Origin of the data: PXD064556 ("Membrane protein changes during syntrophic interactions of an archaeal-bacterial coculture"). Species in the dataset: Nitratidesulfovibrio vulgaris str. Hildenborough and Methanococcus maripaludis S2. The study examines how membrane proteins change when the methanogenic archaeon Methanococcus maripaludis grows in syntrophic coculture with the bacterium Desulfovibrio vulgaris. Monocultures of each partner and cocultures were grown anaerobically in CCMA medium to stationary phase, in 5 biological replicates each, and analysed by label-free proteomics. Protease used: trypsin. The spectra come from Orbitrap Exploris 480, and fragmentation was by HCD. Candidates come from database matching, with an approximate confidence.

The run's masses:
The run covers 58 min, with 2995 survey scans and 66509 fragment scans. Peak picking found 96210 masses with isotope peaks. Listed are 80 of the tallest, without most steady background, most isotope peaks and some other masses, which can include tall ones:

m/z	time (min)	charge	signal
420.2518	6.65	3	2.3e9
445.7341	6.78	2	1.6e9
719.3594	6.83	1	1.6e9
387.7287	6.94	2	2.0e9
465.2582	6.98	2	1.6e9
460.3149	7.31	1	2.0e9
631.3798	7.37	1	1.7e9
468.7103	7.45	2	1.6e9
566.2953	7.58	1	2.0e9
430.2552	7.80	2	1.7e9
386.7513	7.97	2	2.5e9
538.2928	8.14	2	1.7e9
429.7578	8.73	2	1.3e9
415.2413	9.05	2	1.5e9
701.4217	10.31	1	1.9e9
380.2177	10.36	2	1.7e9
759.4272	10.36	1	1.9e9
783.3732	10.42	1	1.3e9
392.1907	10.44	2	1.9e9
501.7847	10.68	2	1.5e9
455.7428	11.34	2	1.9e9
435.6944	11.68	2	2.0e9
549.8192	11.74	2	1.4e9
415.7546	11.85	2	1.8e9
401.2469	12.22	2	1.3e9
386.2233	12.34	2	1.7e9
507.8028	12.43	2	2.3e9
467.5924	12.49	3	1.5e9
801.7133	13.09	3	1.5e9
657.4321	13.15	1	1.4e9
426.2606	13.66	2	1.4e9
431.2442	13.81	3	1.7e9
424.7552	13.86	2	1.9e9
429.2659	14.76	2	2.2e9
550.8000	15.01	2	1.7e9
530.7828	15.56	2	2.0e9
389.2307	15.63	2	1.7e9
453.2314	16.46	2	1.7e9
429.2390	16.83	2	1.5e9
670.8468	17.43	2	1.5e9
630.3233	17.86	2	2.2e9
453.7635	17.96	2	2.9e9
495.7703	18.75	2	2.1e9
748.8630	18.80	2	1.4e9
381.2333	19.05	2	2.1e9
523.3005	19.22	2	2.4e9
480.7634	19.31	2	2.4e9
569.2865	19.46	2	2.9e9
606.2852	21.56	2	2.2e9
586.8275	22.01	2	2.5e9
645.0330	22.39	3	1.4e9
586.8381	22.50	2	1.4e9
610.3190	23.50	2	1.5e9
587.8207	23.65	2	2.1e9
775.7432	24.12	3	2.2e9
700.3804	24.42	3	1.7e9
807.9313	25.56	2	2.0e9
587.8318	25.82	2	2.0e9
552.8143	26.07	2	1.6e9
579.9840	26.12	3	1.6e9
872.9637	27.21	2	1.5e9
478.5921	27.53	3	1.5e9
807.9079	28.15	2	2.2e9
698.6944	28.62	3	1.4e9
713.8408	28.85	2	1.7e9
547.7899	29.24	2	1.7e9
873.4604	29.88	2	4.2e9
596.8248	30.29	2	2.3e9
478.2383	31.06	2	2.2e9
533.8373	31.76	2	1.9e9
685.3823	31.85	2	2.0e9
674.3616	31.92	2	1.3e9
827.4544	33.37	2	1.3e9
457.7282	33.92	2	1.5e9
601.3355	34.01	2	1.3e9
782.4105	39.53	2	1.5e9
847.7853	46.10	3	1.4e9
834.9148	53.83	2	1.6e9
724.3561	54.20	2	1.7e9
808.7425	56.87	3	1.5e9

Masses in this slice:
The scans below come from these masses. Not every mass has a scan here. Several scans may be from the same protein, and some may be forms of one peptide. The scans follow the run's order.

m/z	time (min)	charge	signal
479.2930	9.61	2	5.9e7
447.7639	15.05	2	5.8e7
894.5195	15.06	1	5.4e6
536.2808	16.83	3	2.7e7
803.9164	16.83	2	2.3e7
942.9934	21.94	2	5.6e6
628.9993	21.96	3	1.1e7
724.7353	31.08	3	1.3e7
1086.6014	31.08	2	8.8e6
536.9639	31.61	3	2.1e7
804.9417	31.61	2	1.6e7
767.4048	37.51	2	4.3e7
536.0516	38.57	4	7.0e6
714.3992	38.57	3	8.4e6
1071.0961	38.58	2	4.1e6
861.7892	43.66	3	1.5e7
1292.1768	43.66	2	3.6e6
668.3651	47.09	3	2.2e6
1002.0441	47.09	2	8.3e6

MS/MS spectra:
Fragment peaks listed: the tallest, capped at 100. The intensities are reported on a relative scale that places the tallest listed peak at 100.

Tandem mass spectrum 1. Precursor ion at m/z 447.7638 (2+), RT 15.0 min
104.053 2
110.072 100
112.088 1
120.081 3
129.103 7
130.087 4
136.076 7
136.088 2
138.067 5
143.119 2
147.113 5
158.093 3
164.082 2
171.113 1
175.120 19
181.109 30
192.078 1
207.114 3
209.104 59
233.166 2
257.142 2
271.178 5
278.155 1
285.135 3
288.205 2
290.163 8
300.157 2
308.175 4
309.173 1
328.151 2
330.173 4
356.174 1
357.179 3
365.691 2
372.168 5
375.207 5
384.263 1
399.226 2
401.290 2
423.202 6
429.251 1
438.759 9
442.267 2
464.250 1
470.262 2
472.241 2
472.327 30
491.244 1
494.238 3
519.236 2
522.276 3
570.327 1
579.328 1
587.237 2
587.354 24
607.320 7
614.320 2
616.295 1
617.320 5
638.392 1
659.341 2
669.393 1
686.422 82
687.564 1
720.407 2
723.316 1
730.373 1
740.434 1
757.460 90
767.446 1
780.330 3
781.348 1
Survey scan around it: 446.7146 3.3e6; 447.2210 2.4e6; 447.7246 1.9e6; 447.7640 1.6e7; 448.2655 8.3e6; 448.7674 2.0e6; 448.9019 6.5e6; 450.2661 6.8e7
Top candidate: HAVDALLR
Confidence: secure, 99%
Fragment matches:
110.072 immonium H
757.460 y7
686.422 y6
209.104 b2
472.327 y4
181.109 a2
587.354 y5
175.120 y1
438.759 parent-H2O++
290.163 b3-H2O
607.320 b6
423.202 b4
271.178 y2-NH3
308.175 b3
494.238 b5
357.179 int. AVDA
158.093 y1-NH3
399.226 int. VDAL
720.407 b7
288.205 y2
300.157 int. DAL
401.290 y3
143.119 int. AV-CO
384.263 y3-NH3
570.327 y5-NH3
579.328 a6
112.088 immonium R-NH3
669.393 y6-NH3
740.434 y7-NH3
171.113 int. AV
Further peaks fit a co-eluting peptide: YAHFPMK/2 at m/z 447.22, with y1 147.113, y2 278.155, b3 372.168, y3 375.207, b4 519.236, y4 522.276, b5 616.295, y5 659.341, y6 730.373

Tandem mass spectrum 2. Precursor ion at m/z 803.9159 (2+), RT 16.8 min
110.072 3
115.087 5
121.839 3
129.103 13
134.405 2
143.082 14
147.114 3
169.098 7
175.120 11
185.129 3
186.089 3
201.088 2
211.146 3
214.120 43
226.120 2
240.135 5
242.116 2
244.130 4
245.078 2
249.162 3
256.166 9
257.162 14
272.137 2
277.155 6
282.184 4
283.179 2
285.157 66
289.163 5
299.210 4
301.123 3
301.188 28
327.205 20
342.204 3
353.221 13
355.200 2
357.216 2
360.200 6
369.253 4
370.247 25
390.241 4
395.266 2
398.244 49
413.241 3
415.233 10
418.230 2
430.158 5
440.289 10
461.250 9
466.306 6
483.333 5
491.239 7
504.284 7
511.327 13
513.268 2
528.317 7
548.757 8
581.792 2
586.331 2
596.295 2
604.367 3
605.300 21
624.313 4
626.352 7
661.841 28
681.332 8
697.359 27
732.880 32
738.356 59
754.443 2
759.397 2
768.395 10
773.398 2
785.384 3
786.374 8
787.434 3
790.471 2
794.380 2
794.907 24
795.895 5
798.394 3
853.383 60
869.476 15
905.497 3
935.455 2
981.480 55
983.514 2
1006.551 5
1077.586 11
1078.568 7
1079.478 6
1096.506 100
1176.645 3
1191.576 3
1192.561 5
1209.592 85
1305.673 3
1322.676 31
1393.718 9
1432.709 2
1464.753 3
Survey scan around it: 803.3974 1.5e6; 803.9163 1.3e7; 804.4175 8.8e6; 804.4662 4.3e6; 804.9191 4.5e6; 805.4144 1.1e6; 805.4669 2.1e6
Top candidate: AAAALLDKDGGYTANR
Confidence: secure, 99%
Fragment matches:
1096.506 y10
1209.592 y11
285.157 b4
853.383 y8
738.356 y7
981.480 y9
398.244 b5
214.120 b3
732.880 y14++
1322.676 y12
661.841 y12++
697.359 y13++
370.247 a5
794.907 parent-H2O++
605.300 y11++
327.205 int. AAAL
869.476 b9
257.162 a4
143.082 b2
511.327 b6
175.120 y1
768.395 y15++
1393.718 y13
461.250 y4
256.166 int. AAL
548.757 y10++
681.332 y6
491.239 y9++
626.352 b7
360.200 y3
1079.478 y10-NH3
483.333 a6
115.087 a2
1192.561 y11-NH3
289.163 y2
244.130 int. DK
624.313 y5
369.253 int. AALL
185.129 int. AL
1464.753 y14
1191.576 y11-H2O
342.204 int. LLD
413.241 int. ALLD
186.089 int. AN
759.397 y15-H2O++
1432.709 b15
272.137 y2-NH3
357.216 int. LDK
596.295 y11-H2O++
754.443 b8
983.514 b11

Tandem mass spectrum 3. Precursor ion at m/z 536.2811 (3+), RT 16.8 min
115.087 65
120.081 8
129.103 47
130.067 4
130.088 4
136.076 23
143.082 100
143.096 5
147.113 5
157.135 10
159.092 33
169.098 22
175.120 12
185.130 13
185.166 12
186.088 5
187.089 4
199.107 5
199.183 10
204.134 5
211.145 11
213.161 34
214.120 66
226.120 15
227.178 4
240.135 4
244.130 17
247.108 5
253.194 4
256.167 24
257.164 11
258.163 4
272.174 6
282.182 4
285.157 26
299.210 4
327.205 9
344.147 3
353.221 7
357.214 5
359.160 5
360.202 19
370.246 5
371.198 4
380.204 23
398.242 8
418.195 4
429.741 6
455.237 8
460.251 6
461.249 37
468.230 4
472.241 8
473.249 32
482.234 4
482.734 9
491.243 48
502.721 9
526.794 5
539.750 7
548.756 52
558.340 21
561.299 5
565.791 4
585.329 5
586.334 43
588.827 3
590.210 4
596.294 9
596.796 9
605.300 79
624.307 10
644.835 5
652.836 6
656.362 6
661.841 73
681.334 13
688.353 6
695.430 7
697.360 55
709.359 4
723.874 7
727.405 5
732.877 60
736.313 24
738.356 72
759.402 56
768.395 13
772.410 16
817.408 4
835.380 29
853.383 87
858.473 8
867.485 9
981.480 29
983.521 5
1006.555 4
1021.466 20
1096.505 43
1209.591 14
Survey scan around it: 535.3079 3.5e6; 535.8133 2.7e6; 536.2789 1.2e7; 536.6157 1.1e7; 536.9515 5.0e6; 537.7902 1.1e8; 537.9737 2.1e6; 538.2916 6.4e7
The same neutral mass as scan 2, at another charge and at about the same time. The peaks in common include that scan's y10, y10++, y11, y11++, y12++, y13++, y14++ and y15++.
Top candidate: AAAALLDKDGGYTANR
Confidence: secure, 99%
Fragment matches:
143.082 b2
853.383 y8
605.300 y11++
661.841 y12++
738.356 y7
214.120 b3
115.087 a2
732.877 y14++
697.360 y13++
548.756 y10++
491.243 y9++
1096.505 y10
461.249 y4
981.480 y9
835.380 y8-H2O
285.157 b4
256.167 int. AAL
136.076 immonium Y
360.202 y3
244.130 int. DK
1209.591 y11
185.130 int. AL
681.334 y6
768.395 y15++
175.120 y1
257.164 a4
199.183 int. LL-CO
624.307 y5
157.135 int. AL-CO
596.796 y11-H2O++ M+1
327.205 int. AAAL
596.294 y11-H2O++
482.734 y9-NH3++
472.241 int. LDKD
398.242 b5
455.237 b10-NH3++
539.750 y10-H2O++
723.874 y14-H2O++
652.836 y12-H2O++
688.353 y13-H2O++
370.246 a5
357.214 int. LDK
359.160 int. DKD
983.521 b11
186.088 int. AN
227.178 int. LL
418.195 y8-H2O++
482.234 y9-H2O++

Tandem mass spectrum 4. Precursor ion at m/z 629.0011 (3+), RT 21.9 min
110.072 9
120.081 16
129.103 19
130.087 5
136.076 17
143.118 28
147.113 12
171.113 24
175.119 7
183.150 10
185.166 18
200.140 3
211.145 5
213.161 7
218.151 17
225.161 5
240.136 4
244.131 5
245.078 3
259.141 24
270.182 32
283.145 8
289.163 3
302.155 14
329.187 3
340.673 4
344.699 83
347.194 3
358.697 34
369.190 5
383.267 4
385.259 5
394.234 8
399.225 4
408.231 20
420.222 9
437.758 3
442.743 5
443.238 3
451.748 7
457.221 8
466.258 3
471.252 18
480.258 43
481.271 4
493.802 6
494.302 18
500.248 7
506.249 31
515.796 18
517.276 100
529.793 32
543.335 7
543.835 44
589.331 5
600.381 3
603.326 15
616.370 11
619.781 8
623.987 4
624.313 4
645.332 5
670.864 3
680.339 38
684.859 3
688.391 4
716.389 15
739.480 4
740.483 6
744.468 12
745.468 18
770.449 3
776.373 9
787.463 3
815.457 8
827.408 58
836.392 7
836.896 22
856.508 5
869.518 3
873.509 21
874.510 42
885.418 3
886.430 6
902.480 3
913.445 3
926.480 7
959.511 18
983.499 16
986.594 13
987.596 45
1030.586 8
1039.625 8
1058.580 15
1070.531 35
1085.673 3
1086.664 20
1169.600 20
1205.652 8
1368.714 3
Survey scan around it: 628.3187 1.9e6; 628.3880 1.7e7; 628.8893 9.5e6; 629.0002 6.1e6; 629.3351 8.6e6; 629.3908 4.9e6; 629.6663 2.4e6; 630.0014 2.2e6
Top candidate: PDRHPIVSGVFYPGTSR
Confidence: secure, 99%
Fragment matches:
517.276 y5
827.408 y7
480.258 b9++
680.339 y6
1070.531 y10
358.697 b6++
529.793 b10++
506.249 b4
259.141 y5++
408.231 b7++
1169.600 y11
471.252 b9-H2O++
959.511 b9
185.166 int. IV-CO
136.076 immonium Y
120.081 immonium F
983.499 y9
603.326 b11++
1058.580 b10
716.389 b6
302.155 b5++
183.150 int. PI-CO
110.072 immonium H
420.222 y4
1205.652 b11
1030.586 a10
815.457 b7
451.748 b8++
213.161 int. IV
926.480 y8
500.248 y5-NH3
175.119 y1
244.131 int. VSG
369.190 b3
211.145 int. PI
442.743 b8-H2O++
340.673 y6++
688.391 a6
399.225 b7-H2O++
684.859 b12++
787.463 a7
443.238 b8-NH3++
902.480 b8
1368.714 b12
Further peaks fit a co-eluting peptide: GIVIEKVGLEAK/2 at m/z 628.39, with y1 147.113, b2 171.113, y2 218.151, b3 270.182, y3 347.194, b4 383.267, y6 616.370, b7 739.480, y7 744.468, y8 873.509, y9 986.594

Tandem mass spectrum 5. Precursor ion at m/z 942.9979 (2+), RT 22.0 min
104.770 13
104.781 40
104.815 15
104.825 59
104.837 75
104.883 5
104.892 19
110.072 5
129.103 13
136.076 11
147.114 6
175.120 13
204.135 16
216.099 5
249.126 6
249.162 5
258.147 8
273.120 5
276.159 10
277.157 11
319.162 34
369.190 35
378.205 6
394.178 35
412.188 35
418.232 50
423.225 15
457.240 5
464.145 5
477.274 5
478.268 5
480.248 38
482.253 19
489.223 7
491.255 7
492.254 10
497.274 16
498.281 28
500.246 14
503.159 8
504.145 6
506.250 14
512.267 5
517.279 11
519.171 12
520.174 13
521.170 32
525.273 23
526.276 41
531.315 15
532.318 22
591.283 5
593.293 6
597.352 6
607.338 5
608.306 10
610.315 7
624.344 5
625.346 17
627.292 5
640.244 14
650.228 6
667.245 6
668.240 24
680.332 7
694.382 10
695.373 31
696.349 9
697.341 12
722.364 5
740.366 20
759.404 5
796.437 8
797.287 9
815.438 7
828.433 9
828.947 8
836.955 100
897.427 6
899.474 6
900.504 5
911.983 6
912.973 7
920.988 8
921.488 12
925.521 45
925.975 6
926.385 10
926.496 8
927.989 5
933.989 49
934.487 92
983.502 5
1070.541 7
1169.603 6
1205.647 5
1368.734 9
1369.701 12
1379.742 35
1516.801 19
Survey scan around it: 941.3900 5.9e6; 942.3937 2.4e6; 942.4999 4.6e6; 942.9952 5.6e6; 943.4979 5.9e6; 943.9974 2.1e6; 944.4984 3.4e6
The same neutral mass as scan 4, at another charge and at about the same time. The peaks in common include scan 4's b3, b4, b11, y1, y5, y9, y10 and y11.
Top candidate: PDRHPIVSGVFYPGTSR
Confidence: secure, 99%
Fragment matches:
836.955 y15++
934.487 parent-NH3++
933.989 parent-H2O++
369.190 b3
1379.742 y13
1516.801 y14
506.250 b4
500.246 y5-NH3
175.120 y1
517.279 y5
136.076 immonium Y
492.254 y9++
489.223 b4-NH3
1070.541 y10
1169.603 y11
983.502 y9
1205.647 b11
110.072 immonium H

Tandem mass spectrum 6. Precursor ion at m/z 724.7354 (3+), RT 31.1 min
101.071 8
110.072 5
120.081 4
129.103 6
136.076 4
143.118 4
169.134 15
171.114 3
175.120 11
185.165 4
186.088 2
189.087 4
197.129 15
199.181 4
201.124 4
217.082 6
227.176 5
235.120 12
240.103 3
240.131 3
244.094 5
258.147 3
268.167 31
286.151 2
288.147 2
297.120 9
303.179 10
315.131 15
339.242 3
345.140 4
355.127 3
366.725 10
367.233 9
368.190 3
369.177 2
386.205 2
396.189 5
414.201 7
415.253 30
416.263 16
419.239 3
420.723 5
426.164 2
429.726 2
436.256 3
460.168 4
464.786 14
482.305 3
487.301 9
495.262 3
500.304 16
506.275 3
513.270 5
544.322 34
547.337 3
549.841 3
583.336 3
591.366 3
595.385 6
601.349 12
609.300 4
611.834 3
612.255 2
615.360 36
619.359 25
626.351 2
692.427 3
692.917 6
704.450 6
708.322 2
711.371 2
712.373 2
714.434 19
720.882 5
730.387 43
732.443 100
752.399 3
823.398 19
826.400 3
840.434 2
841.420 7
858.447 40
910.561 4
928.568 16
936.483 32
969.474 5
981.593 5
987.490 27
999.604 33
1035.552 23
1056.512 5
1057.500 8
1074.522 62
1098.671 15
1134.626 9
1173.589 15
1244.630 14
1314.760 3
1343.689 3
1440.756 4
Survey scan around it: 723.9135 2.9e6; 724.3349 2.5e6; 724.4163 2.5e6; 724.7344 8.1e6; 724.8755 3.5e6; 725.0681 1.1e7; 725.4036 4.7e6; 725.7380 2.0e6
Top candidate: HPALSIIPVAVSEQDAGALQR
Confidence: secure, 99%
Fragment matches:
732.443 b7
1074.522 y10
730.387 y7
858.447 y8
615.360 y6
544.322 y5
999.604 b10
268.167 int. PVA
415.253 b8++
987.490 y9
619.359 b6
714.434 b7-H2O
500.304 b10++
928.568 b9
416.263 y3
197.129 int. PV
1173.589 y11
1098.671 b11
169.134 int. PV-CO
1244.630 y12
464.786 b9++
601.349 b6-H2O
235.120 b2
175.120 y1
303.179 y2
366.725 b7++
367.233 int. PVAV
487.301 y4
101.071 immonium Q
1057.500 y10-NH3
841.420 y8-NH3
704.450 a7
217.082 int. SE
595.385 int. PALSII
420.723 y8-H2O++
1056.512 y10-H2O
110.072 immonium H
227.176 int. II
969.474 y9-H2O
981.593 b10-H2O
720.882 y14++
244.094 int. QD
143.118 int. VA-CO
460.168 int. SEQD
1440.756 y14
201.124 int. LS
199.181 int. II-CO
189.087 int. SE-CO
345.140 int. SEQ
910.561 b9-H2O
591.366 a6
419.239 b4
1343.689 y13
506.275 b5
171.114 int. VA
549.841 b11++
258.147 int. AVS
712.373 y7-H2O
288.147 b3-H2O
429.726 y8++
840.434 y8-H2O
286.151 y2-NH3
Further peaks fit a co-eluting peptide: EGQVVIVDEFTGR/2 at m/z 724.88, with b3 315.131, b4 414.201, b5 513.270, y5 609.300, b6 626.351, y7 823.398, y8 936.483, y9 1035.552, y10 1134.626

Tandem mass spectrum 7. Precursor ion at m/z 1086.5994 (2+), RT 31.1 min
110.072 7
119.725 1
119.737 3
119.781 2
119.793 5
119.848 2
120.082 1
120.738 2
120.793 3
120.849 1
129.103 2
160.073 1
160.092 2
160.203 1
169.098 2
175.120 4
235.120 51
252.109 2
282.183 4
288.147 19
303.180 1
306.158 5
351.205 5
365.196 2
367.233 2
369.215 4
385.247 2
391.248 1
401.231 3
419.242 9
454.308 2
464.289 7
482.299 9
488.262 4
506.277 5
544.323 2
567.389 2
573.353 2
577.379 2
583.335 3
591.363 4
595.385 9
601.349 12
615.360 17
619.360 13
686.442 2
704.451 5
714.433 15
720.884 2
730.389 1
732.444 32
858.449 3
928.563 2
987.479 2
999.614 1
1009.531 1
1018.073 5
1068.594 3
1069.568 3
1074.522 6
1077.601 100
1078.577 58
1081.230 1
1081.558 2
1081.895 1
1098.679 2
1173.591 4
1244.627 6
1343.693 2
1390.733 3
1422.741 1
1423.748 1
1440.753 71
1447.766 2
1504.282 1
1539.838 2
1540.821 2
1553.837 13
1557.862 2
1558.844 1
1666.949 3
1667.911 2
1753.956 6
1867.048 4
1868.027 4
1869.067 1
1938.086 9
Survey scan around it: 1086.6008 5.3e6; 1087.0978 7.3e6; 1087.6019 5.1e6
Same neutral mass as scan 6, at another charge and at about the same time. Shared peaks include that scan's y8, y9, y10, y11, y12, y13, y14 and y14++.
Top candidate: HPALSIIPVAVSEQDAGALQR
Confidence: secure, 99%
Fragment matches:
1077.601 parent-H2O++
1440.753 y14
235.120 b2
732.444 b7
288.147 b3-H2O
615.360 y6
714.433 b7-H2O
1553.837 y15
619.360 b6
601.349 b6-H2O
419.242 b4
482.299 int. PALSI
1938.086 y19
595.385 int. PALSII
110.072 immonium H
1074.522 y10
1753.956 y17
1244.627 y12
306.158 b3
506.277 b5
1018.073 y20++
704.451 a7
1867.048 y18
1173.591 y11
369.215 int. PALS
488.262 b5-H2O
282.183 int. PAL
175.120 y1
591.363 a6
858.449 y8
401.231 b4-H2O
367.233 int. PVAV
169.098 int. PA
385.247 int. ALSI
1343.693 y13
1539.838 b15-H2O
1098.679 b11
720.884 y14++
987.479 y9
1540.821 b15-NH3
928.563 b9
544.323 y5
730.389 y7
1423.748 y14-H2O M+1
391.248 a4
303.180 y2
1422.741 y14-H2O
999.614 b10

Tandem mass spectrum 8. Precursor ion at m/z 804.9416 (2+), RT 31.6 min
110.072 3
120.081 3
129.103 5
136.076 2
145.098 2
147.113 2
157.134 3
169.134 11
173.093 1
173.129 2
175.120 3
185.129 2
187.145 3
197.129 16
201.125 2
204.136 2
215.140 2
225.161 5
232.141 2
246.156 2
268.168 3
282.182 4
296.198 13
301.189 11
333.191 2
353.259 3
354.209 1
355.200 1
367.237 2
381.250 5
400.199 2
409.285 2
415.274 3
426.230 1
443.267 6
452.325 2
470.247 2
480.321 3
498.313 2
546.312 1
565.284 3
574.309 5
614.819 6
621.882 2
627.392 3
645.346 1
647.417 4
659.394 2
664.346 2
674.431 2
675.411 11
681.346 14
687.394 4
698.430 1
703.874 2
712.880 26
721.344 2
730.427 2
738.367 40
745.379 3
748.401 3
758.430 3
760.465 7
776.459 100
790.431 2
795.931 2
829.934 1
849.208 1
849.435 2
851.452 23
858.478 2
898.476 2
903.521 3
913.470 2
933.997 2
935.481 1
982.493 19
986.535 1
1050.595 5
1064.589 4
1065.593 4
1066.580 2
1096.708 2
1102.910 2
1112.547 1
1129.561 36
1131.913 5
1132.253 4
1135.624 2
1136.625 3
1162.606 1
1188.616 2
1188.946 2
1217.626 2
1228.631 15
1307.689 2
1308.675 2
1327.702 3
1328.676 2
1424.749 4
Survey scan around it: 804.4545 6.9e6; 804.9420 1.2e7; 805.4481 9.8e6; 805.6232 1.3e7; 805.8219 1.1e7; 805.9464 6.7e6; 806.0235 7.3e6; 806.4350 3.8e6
Top candidate: LAPVVFMLGPNHTGR
Confidence: secure, 99%
Fragment matches:
738.367 y7
1129.561 y10
712.880 y13++
851.452 y8
982.493 y9
197.129 int. PV
1228.631 y11
681.346 y6
296.198 int. PVV
169.134 int. PV-CO
614.819 y11++
443.267 int. PVVF
574.309 int. PVVFM
381.250 b4
282.182 b3
687.394 int. PVVFML
1424.749 y13
175.120 y1
480.321 b5
110.072 immonium H
1327.702 y12
268.168 int. APV
748.401 y14++
627.392 b6
157.134 a2
758.430 b7
120.081 immonium F
565.284 y10++
353.259 a4
185.129 b2
367.237 int. APVV
333.191 y3
470.247 y4
452.325 a5
721.344 y7-NH3
703.874 y13-H2O++
232.141 y2
795.931 parent-H2O++
426.230 y8++

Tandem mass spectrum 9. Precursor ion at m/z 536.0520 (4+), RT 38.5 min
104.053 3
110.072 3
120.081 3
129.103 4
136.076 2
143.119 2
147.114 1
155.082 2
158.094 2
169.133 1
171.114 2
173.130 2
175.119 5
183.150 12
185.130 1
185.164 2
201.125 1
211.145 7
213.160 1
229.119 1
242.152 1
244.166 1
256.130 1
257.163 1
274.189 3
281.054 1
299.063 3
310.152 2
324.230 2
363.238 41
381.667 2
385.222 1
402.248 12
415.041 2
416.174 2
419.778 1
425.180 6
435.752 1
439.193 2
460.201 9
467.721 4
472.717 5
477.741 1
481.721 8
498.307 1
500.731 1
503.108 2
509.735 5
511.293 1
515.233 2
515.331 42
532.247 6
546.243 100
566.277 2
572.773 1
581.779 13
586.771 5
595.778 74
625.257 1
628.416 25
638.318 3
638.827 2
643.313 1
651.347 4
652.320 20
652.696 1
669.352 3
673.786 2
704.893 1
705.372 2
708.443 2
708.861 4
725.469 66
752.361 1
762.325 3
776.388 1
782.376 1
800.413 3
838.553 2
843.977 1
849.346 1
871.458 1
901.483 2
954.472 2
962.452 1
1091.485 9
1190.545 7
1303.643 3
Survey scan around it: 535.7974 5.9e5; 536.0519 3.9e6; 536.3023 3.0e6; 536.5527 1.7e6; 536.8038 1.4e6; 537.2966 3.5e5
Top candidate: TAHEGEHSLEVLLPLLQVR
Confidence: secure, 99%
Fragment matches:
546.243 b10++
595.778 b11++
725.469 y6
515.331 y4
363.238 y6++
628.416 y5
652.320 b12++
183.150 int. LP-CO
402.248 y3
1091.485 b10
481.721 b9++
1190.545 b11
211.145 int. LP
425.180 b8++
586.771 b11-H2O++
472.717 b9-H2O++
175.119 y1
708.861 b13++
110.072 immonium H
274.189 y2
1303.643 b12
762.325 b7
416.174 b8-H2O++
173.130 int. SL-CO
708.443 y6-NH3
310.152 b3
324.230 int. LLP
838.553 y7
155.082 b2-H2O
439.193 b4
158.094 y1-NH3
381.667 b7++
185.164 int. VL-CO
257.163 y2-NH3
625.257 b6
229.119 int. EV
385.222 y3-NH3
849.346 b8
242.152 int. LQ
213.160 int. VL
419.778 y7++
201.125 int. SL
643.313 b12-H2O++
498.307 y4-NH3

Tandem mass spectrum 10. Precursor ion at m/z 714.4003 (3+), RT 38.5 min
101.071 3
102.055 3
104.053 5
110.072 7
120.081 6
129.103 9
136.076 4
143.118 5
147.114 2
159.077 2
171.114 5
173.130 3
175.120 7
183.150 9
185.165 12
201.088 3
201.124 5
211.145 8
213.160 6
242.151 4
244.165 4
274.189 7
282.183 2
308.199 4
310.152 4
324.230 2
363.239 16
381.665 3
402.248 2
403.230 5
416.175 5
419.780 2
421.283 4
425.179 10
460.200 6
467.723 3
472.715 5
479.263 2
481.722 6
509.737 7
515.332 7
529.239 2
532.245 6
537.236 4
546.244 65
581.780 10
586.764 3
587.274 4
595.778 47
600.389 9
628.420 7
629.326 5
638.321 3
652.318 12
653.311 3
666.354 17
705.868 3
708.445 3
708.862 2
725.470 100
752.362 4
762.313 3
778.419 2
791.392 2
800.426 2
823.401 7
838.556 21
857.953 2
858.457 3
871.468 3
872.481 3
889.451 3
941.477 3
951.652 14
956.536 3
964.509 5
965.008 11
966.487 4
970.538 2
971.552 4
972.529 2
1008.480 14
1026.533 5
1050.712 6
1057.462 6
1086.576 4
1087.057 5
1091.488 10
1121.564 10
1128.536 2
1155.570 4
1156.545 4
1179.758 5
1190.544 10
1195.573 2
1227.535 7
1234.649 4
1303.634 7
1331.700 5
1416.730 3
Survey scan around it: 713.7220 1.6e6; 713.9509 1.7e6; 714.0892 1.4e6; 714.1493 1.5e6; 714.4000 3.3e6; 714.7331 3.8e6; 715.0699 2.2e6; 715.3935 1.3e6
The same neutral mass as scan 9, at another charge and at about the same time. Shared peaks include scan 9's y2, y3, y4, y5, y6, y6++, y7 and y7++.
Top candidate: TAHEGEHSLEVLLPLLQVR
Confidence: secure, 99%
Fragment matches:
725.470 y6
546.244 b10++
595.778 b11++
838.556 y7
363.239 y6++
652.318 b12++
185.165 int. VL-CO
425.179 b8++
1091.488 b10
1190.544 b11
183.150 int. LP-CO
211.145 int. LP
1303.634 b12
515.332 y4
175.120 y1
110.072 immonium H
274.189 y2
628.420 y5
481.722 b9++
1050.712 y9
213.160 int. VL
416.175 b8-H2O++
1179.758 y10
472.715 b9-H2O++
201.124 int. SL
242.151 int. LQ
537.236 b10-H2O++
310.152 b3
173.130 int. SL-CO
102.055 immonium E
762.313 b7
381.665 b7++
708.445 y6-NH3
101.071 immonium Q
1416.730 b13
708.862 b13++
402.248 y3
419.780 y7++
324.230 int. LLP

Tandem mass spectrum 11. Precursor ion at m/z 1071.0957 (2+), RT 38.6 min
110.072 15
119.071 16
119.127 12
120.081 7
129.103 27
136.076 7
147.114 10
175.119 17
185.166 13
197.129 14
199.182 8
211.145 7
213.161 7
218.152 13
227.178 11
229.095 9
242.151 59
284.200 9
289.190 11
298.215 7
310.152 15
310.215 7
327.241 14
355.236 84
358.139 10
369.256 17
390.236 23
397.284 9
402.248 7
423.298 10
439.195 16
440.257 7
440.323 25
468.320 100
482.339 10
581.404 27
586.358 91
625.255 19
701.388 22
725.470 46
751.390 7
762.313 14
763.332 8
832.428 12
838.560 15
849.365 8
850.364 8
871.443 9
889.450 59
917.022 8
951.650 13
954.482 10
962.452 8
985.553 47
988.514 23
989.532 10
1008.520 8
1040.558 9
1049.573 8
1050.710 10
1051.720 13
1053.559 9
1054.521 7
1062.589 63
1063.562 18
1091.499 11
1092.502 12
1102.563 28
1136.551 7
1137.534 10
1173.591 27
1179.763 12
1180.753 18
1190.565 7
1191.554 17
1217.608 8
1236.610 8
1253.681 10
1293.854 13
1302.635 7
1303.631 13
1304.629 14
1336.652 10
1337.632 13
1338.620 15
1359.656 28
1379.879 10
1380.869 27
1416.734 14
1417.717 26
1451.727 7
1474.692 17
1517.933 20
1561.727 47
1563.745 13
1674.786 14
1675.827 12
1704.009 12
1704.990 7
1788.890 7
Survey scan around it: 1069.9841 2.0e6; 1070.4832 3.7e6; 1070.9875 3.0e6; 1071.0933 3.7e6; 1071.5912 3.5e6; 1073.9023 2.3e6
Same neutral mass as scan 9, at another charge and at about the same time. Recurring here: scan 9's b8, b10, b11, b12, y1, y3, y6 and y7.
Top candidate: TAHEGEHSLEVLLPLLQVR
Confidence: secure, 99%
Fragment matches:
1062.589 parent-NH3++
725.470 y6
625.255 b6
175.119 y1
439.195 b4
838.560 y7
310.152 b3
110.072 immonium H
762.313 b7
1304.629 b12 M+1
1416.734 b13
1303.631 b12
951.650 y8
1051.720 y9 M+1
1179.763 y10
1092.502 b10 M+1
1091.499 b10
1050.710 y9
1379.879 y12
850.364 b8 M+1
849.365 b8
962.452 b9
1190.565 b11
402.248 y3
Further peaks fit a co-eluting peptide: AAVILISDGEANVGMDPVTAAK/2 at m/z 1071.57, with y1 147.114, y2 218.152, b3 242.151, y3 289.190, b4 355.236, y4 390.236, b5 468.320, b6 581.404, y6 586.358, y7 701.388, y8 832.428, y9 889.450, y10 988.514, y11 1102.563, b13 1253.681, y13 1302.635, y14 1359.656, y15 1474.692, y16 1561.727

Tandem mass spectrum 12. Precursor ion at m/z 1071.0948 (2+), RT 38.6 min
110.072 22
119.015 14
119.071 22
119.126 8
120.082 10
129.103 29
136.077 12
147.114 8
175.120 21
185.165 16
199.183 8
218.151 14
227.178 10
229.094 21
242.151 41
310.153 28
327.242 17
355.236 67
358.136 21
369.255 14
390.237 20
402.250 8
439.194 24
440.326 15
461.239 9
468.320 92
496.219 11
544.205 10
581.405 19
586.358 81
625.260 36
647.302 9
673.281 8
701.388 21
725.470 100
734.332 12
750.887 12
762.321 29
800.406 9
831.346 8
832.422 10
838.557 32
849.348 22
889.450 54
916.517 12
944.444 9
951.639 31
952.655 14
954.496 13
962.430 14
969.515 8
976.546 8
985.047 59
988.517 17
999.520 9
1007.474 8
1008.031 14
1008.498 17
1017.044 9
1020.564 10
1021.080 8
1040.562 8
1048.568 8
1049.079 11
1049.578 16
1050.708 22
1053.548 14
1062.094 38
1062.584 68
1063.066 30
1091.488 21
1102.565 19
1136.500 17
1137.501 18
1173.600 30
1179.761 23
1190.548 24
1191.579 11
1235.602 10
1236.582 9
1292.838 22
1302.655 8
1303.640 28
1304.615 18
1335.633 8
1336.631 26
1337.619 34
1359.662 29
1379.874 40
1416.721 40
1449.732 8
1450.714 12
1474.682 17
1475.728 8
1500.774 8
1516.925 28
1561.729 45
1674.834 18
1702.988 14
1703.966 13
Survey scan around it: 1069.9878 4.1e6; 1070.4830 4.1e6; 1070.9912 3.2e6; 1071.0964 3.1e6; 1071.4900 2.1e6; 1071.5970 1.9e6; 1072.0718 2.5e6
The same precursor as scan 11 and at about the same time. Recurring here: that scan's y1, y3, y6, y7, y8, y9, y10 and y12.
Top candidate: TAHEGEHSLEVLLPLLQVR
Confidence: secure, 99%
Fragment matches:
725.470 y6
1062.584 parent-NH3++
985.047 y17++
1416.721 b13
1379.874 y12
1062.094 parent-H2O++
625.260 b6
838.557 y7
951.639 y8
762.321 b7
1516.925 y13
310.153 b3
1303.640 b12
439.194 b4
1190.548 b11
1179.761 y10
1050.708 y9
110.072 immonium H
1292.838 y11
849.348 b8
1091.488 b10
175.120 y1
1702.988 y15
962.430 b9
916.517 y16++
496.219 b5
1020.564 y18++
976.546 y17-NH3++
402.250 y3
831.346 b8-H2O
Further peaks fit a co-eluting peptide: AAVILISDGEANVGMDPVTAAK/2 at m/z 1071.57, with y1 147.114, y2 218.151, b3 242.151, b4 355.236, y4 390.237, b5 468.320, b6 581.405, y6 586.358, y7 701.388, y8 832.422, y9 889.450, y10 988.517, b11 1040.562, y11 1102.565, y12 1173.600, y14 1359.662, y15 1474.682, y16 1561.729

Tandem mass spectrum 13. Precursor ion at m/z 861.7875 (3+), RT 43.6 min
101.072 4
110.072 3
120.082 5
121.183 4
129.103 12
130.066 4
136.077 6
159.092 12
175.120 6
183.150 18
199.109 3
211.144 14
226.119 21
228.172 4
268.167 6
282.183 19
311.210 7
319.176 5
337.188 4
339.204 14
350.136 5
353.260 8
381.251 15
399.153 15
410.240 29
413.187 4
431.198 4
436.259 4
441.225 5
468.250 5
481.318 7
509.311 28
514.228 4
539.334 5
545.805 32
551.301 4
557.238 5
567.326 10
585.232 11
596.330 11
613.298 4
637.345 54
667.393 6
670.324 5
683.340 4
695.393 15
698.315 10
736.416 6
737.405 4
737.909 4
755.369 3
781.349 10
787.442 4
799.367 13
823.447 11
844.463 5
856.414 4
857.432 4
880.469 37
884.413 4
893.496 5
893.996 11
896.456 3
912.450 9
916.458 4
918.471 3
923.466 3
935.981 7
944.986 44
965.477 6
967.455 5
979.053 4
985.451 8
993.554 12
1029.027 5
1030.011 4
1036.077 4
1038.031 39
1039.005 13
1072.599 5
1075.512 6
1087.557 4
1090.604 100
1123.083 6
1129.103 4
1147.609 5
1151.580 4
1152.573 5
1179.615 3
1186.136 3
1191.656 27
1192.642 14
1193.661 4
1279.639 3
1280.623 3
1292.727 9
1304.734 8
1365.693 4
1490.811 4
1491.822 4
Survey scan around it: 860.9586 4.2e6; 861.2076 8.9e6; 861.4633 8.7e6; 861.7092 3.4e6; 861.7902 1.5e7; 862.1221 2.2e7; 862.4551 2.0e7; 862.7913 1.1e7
Top candidate: GAPLAVWPEGDWLTPLGSVPVHER
Confidence: secure, 99%
Fragment matches:
1090.604 y10
637.345 y5
944.986 y17++
1038.031 y18++
880.469 y8
545.805 y10++
410.240 b5
509.311 b6
1191.656 y11
226.119 b3
282.183 int. APL
183.150 int. PL-CO
695.393 b7
399.153 int. PEGD
381.251 int. PLAV
339.204 b4
211.144 int. PL
159.092 immonium W
993.554 y9
823.447 y7
585.232 int. PEGDW
596.330 y11++
698.315 int. PEGDWL
1304.734 y12
481.318 a6
311.210 a4
935.981 y17-H2O++
736.416 y6
175.120 y1
1075.512 b11-H2O
1123.083 y20++
268.167 int. PLG
667.393 a7
441.225 y3
1072.599 y10-H2O
319.176 y5++
1029.027 y18-H2O++
1491.822 y13 M+1
1490.811 y13
737.909 y13-NH3++ M+1
737.405 y13-NH3++
413.187 int. WPE
1087.557 y19++
101.072 a2
110.072 immonium H
896.456 y16++
199.109 int. TP
1179.615 y21++

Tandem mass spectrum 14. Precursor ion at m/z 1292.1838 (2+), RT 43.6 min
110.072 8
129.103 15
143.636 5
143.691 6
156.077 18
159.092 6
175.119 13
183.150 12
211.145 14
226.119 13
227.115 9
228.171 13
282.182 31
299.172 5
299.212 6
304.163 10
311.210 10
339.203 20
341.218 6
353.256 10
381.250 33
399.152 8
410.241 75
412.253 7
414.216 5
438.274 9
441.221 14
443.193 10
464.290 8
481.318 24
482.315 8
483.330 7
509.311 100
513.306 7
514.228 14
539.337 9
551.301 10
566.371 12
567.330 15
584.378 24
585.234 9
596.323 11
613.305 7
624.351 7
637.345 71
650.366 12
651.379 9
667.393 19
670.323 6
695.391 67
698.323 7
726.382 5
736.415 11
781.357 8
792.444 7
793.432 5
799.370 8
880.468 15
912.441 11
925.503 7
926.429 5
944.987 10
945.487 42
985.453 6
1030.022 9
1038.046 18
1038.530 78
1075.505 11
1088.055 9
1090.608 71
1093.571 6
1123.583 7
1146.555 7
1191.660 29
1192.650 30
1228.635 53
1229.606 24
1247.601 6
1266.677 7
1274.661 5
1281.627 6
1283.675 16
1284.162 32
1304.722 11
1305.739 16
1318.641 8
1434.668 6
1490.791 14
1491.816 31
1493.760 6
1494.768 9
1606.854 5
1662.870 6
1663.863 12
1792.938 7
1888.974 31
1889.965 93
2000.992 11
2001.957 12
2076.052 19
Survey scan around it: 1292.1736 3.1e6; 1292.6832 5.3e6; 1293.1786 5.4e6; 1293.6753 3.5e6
The same neutral mass as scan 13, in a different charge state and at about the same time. Shared peaks include that scan's y3, y5, y6, y8, y10, y11, y12 and y17++.
Top candidate: GAPLAVWPEGDWLTPLGSVPVHER
Confidence: secure, 99%
Fragment matches:
509.311 b6
410.241 b5
637.345 y5
1090.608 y10
695.391 b7
381.250 int. PLAV
282.182 int. APL
1888.974 y17
1191.660 y11
481.318 a6
339.203 b4
667.393 a7
1283.675 parent-NH3++
880.468 y8
567.330 int. PLAVW
441.221 y3
226.119 b3
175.119 y1
1663.863 y15 M+1
1304.722 y12
736.415 y6
311.210 a4
304.163 y2
944.987 y17++
585.234 int. PEGDW
1494.768 b14 M+1
399.152 int. PEGD
110.072 immonium H
698.323 int. PEGDWL
792.444 b8
1662.870 y15
1493.760 b14
159.092 immonium W
Further peaks fit a co-eluting peptide: VKLAATPEDLLDATAYGELVASEAH/2 at m/z 1292.66, with y1 156.077, y2 227.115, b2 228.171, y4 443.193, b5 483.330, y5 514.228, b6 584.378, y7 726.382, y9 912.441, b9 925.503, y10 1075.505, y11 1146.555, y12 1247.601, y13 1318.641

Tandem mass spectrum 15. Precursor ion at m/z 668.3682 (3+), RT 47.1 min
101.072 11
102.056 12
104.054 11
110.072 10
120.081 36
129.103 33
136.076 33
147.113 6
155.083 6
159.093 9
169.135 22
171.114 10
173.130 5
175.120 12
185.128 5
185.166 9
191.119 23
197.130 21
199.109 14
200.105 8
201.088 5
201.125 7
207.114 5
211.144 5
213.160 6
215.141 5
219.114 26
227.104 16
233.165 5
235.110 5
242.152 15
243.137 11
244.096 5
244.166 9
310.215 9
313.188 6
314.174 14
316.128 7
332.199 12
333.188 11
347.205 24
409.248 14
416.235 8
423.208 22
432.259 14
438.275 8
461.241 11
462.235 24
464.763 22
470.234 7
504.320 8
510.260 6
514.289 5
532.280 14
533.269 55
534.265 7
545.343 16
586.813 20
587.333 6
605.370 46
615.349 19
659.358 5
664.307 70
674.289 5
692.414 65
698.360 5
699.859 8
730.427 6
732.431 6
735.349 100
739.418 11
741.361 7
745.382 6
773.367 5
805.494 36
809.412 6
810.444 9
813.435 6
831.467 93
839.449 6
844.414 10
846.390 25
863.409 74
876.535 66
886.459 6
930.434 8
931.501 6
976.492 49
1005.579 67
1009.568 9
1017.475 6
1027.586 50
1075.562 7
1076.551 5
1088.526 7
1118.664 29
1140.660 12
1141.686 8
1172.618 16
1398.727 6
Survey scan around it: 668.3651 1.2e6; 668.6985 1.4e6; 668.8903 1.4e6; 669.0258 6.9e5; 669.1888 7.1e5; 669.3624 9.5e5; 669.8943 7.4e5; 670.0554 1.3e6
Top candidate: TPPLPVPEPVLQAMADATR
Confidence: probable, 90%
Fragment matches:
735.349 y7
831.467 b8
863.409 y8
664.307 y6
533.269 y5
1027.586 b10
976.492 y9
605.370 b6
846.390 y8-NH3
347.205 y3
462.235 y4
423.208 y8-H2O++
169.135 int. PV-CO
197.130 int. PV
586.813 y11++
1172.618 y11
227.104 int. PE
242.152 int. LQ
409.248 b4
199.109 b2
175.120 y1
1140.660 b11
102.056 immonium E
101.072 immonium Q
104.054 immonium M
171.114 a2
310.215 int. LPV
185.166 int. VL-CO
1009.568 b10-H2O
699.859 y13++
438.275 int. PVLQ
504.320 int. PPLPV
200.105 int. QA
1075.562 y10
213.160 int. VL
1398.727 y13
313.188 int. LQA
211.144 int. PL
Further peaks fit a co-eluting peptide: AFIEAIFLVSAR/2 at m/z 668.89, with b2 219.114, b3 332.199, y3 333.188, y4 432.259, b4 461.241, b5 532.280, y5 545.343, y6 692.414, y7 805.494, y8 876.535, y9 1005.579, y10 1118.664

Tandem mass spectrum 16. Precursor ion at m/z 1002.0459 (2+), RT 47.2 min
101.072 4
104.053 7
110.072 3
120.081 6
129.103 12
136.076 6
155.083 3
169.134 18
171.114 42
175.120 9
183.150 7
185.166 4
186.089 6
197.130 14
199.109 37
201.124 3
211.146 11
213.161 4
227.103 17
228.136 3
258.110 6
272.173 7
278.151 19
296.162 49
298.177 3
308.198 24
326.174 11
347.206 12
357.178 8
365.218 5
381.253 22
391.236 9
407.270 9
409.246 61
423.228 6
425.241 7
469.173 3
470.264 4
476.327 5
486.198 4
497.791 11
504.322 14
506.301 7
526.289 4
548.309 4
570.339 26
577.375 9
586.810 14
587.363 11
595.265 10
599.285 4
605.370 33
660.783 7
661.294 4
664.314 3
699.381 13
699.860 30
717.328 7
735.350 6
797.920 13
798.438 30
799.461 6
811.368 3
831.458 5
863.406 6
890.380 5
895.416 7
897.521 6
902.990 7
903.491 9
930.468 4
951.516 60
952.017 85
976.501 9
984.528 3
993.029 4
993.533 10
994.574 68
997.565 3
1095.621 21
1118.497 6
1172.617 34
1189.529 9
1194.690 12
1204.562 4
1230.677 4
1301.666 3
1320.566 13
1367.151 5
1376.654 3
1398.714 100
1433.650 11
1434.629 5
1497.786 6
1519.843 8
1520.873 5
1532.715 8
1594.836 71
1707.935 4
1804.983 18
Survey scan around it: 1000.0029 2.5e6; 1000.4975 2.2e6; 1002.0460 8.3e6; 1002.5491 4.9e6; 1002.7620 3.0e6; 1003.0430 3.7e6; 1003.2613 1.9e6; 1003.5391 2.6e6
The same neutral mass as scan 15, at another charge and at about the same time. The peaks in common include that scan's y6, y7, y8, y9, y11, y11++, y13 and y13++.
Top candidate: TPPLPVPEPVLQAMADATR
Confidence: secure, 99%
Fragment matches:
1398.714 y13
952.017 y18++ M+1
1594.836 y15
409.246 b4
951.516 y18++
296.162 b3
171.114 a2
199.109 b2
1172.617 y11
605.370 b6
699.860 y13++
308.198 int. PPL
381.253 a4
278.151 b3-H2O
169.134 int. PV-CO
1804.983 y17
227.103 int. PE
197.130 int. PV
504.322 int. PPLPV
586.810 y11++
797.920 y15++
347.206 y3
587.363 b6-H2O
326.174 int. VPE
211.146 int. PL
993.533 parent-NH3++
577.375 a6
976.501 y9
407.270 int. PLPV
391.236 b4-H2O
903.491 y17++ M+1
175.120 y1
506.301 b5
183.150 int. PL-CO
104.053 immonium M
902.990 y17++
735.350 y7
1497.786 y14
258.110 int. ADA
863.406 y8
423.228 int. PVPE
831.458 b8
213.161 int. VL
1707.935 y16
993.029 parent-H2O++
101.072 immonium Q
185.166 int. VL-CO
1301.666 y12
664.314 y6
Further peaks fit a co-eluting peptide: MVDDRTGDIDAMLVQEVLGQNADPEVVTPVVEPANIR/4 at m/z 1002.26, with y5 570.339, y6 699.381, y8 897.521, y9 994.574, y10 1095.621, b11 1189.529, y11 1194.690, b12 1320.566, b13 1433.650, b14 1532.715

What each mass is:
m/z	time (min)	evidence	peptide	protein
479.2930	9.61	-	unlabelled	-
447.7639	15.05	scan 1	HAVDALLR	MEMO1 family protein DVU_2897 (Q727F8)
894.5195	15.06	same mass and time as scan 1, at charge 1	HAVDALLR	MEMO1 family protein DVU_2897 (Q727F8)
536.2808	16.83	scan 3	AAAALLDKDGGYTANR	MEMO1 family protein DVU_2897 (Q727F8)
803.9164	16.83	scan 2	AAAALLDKDGGYTANR	MEMO1 family protein DVU_2897 (Q727F8)
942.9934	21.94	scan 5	PDRHPIVSGVFYPGTSR	MEMO1 family protein DVU_2897 (Q727F8)
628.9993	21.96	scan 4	PDRHPIVSGVFYPGTSR	MEMO1 family protein DVU_2897 (Q727F8)
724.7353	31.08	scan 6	HPALSIIPVAVSEQDAGALQR	MEMO1 family protein DVU_2897 (Q727F8)
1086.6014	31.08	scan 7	HPALSIIPVAVSEQDAGALQR	MEMO1 family protein DVU_2897 (Q727F8)
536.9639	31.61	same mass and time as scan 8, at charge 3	LAPVVFMLGPNHTGR	MEMO1 family protein DVU_2897 (Q727F8)
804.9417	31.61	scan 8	LAPVVFMLGPNHTGR	MEMO1 family protein DVU_2897 (Q727F8)
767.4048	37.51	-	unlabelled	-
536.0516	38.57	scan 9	TAHEGEHSLEVLLPLLQVR	MEMO1 family protein DVU_2897 (Q727F8)
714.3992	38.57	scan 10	TAHEGEHSLEVLLPLLQVR	MEMO1 family protein DVU_2897 (Q727F8)
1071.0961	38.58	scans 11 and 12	TAHEGEHSLEVLLPLLQVR	MEMO1 family protein DVU_2897 (Q727F8)
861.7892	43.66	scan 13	GAPLAVWPEGDWLTPLGSVPVHER	MEMO1 family protein DVU_2897 (Q727F8)
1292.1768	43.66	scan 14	GAPLAVWPEGDWLTPLGSVPVHER	MEMO1 family protein DVU_2897 (Q727F8)
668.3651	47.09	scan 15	TPPLPVPEPVLQAMADATR	MEMO1 family protein DVU_2897 (Q727F8)
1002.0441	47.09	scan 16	TPPLPVPEPVLQAMADATR	MEMO1 family protein DVU_2897 (Q727F8)

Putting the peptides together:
- Scans 1, 2, 3, 4, 5, 6, 7, 8, 9, 10, 11, 12, 13, 14, 15 and 16: 8 peptides of MEMO1 family protein DVU_2897 (DVU_2897, Q727F8, Nitratidesulfovibrio vulgaris). These scans cover residues 2-18, 22-48 and 117-211 of its 329 residues.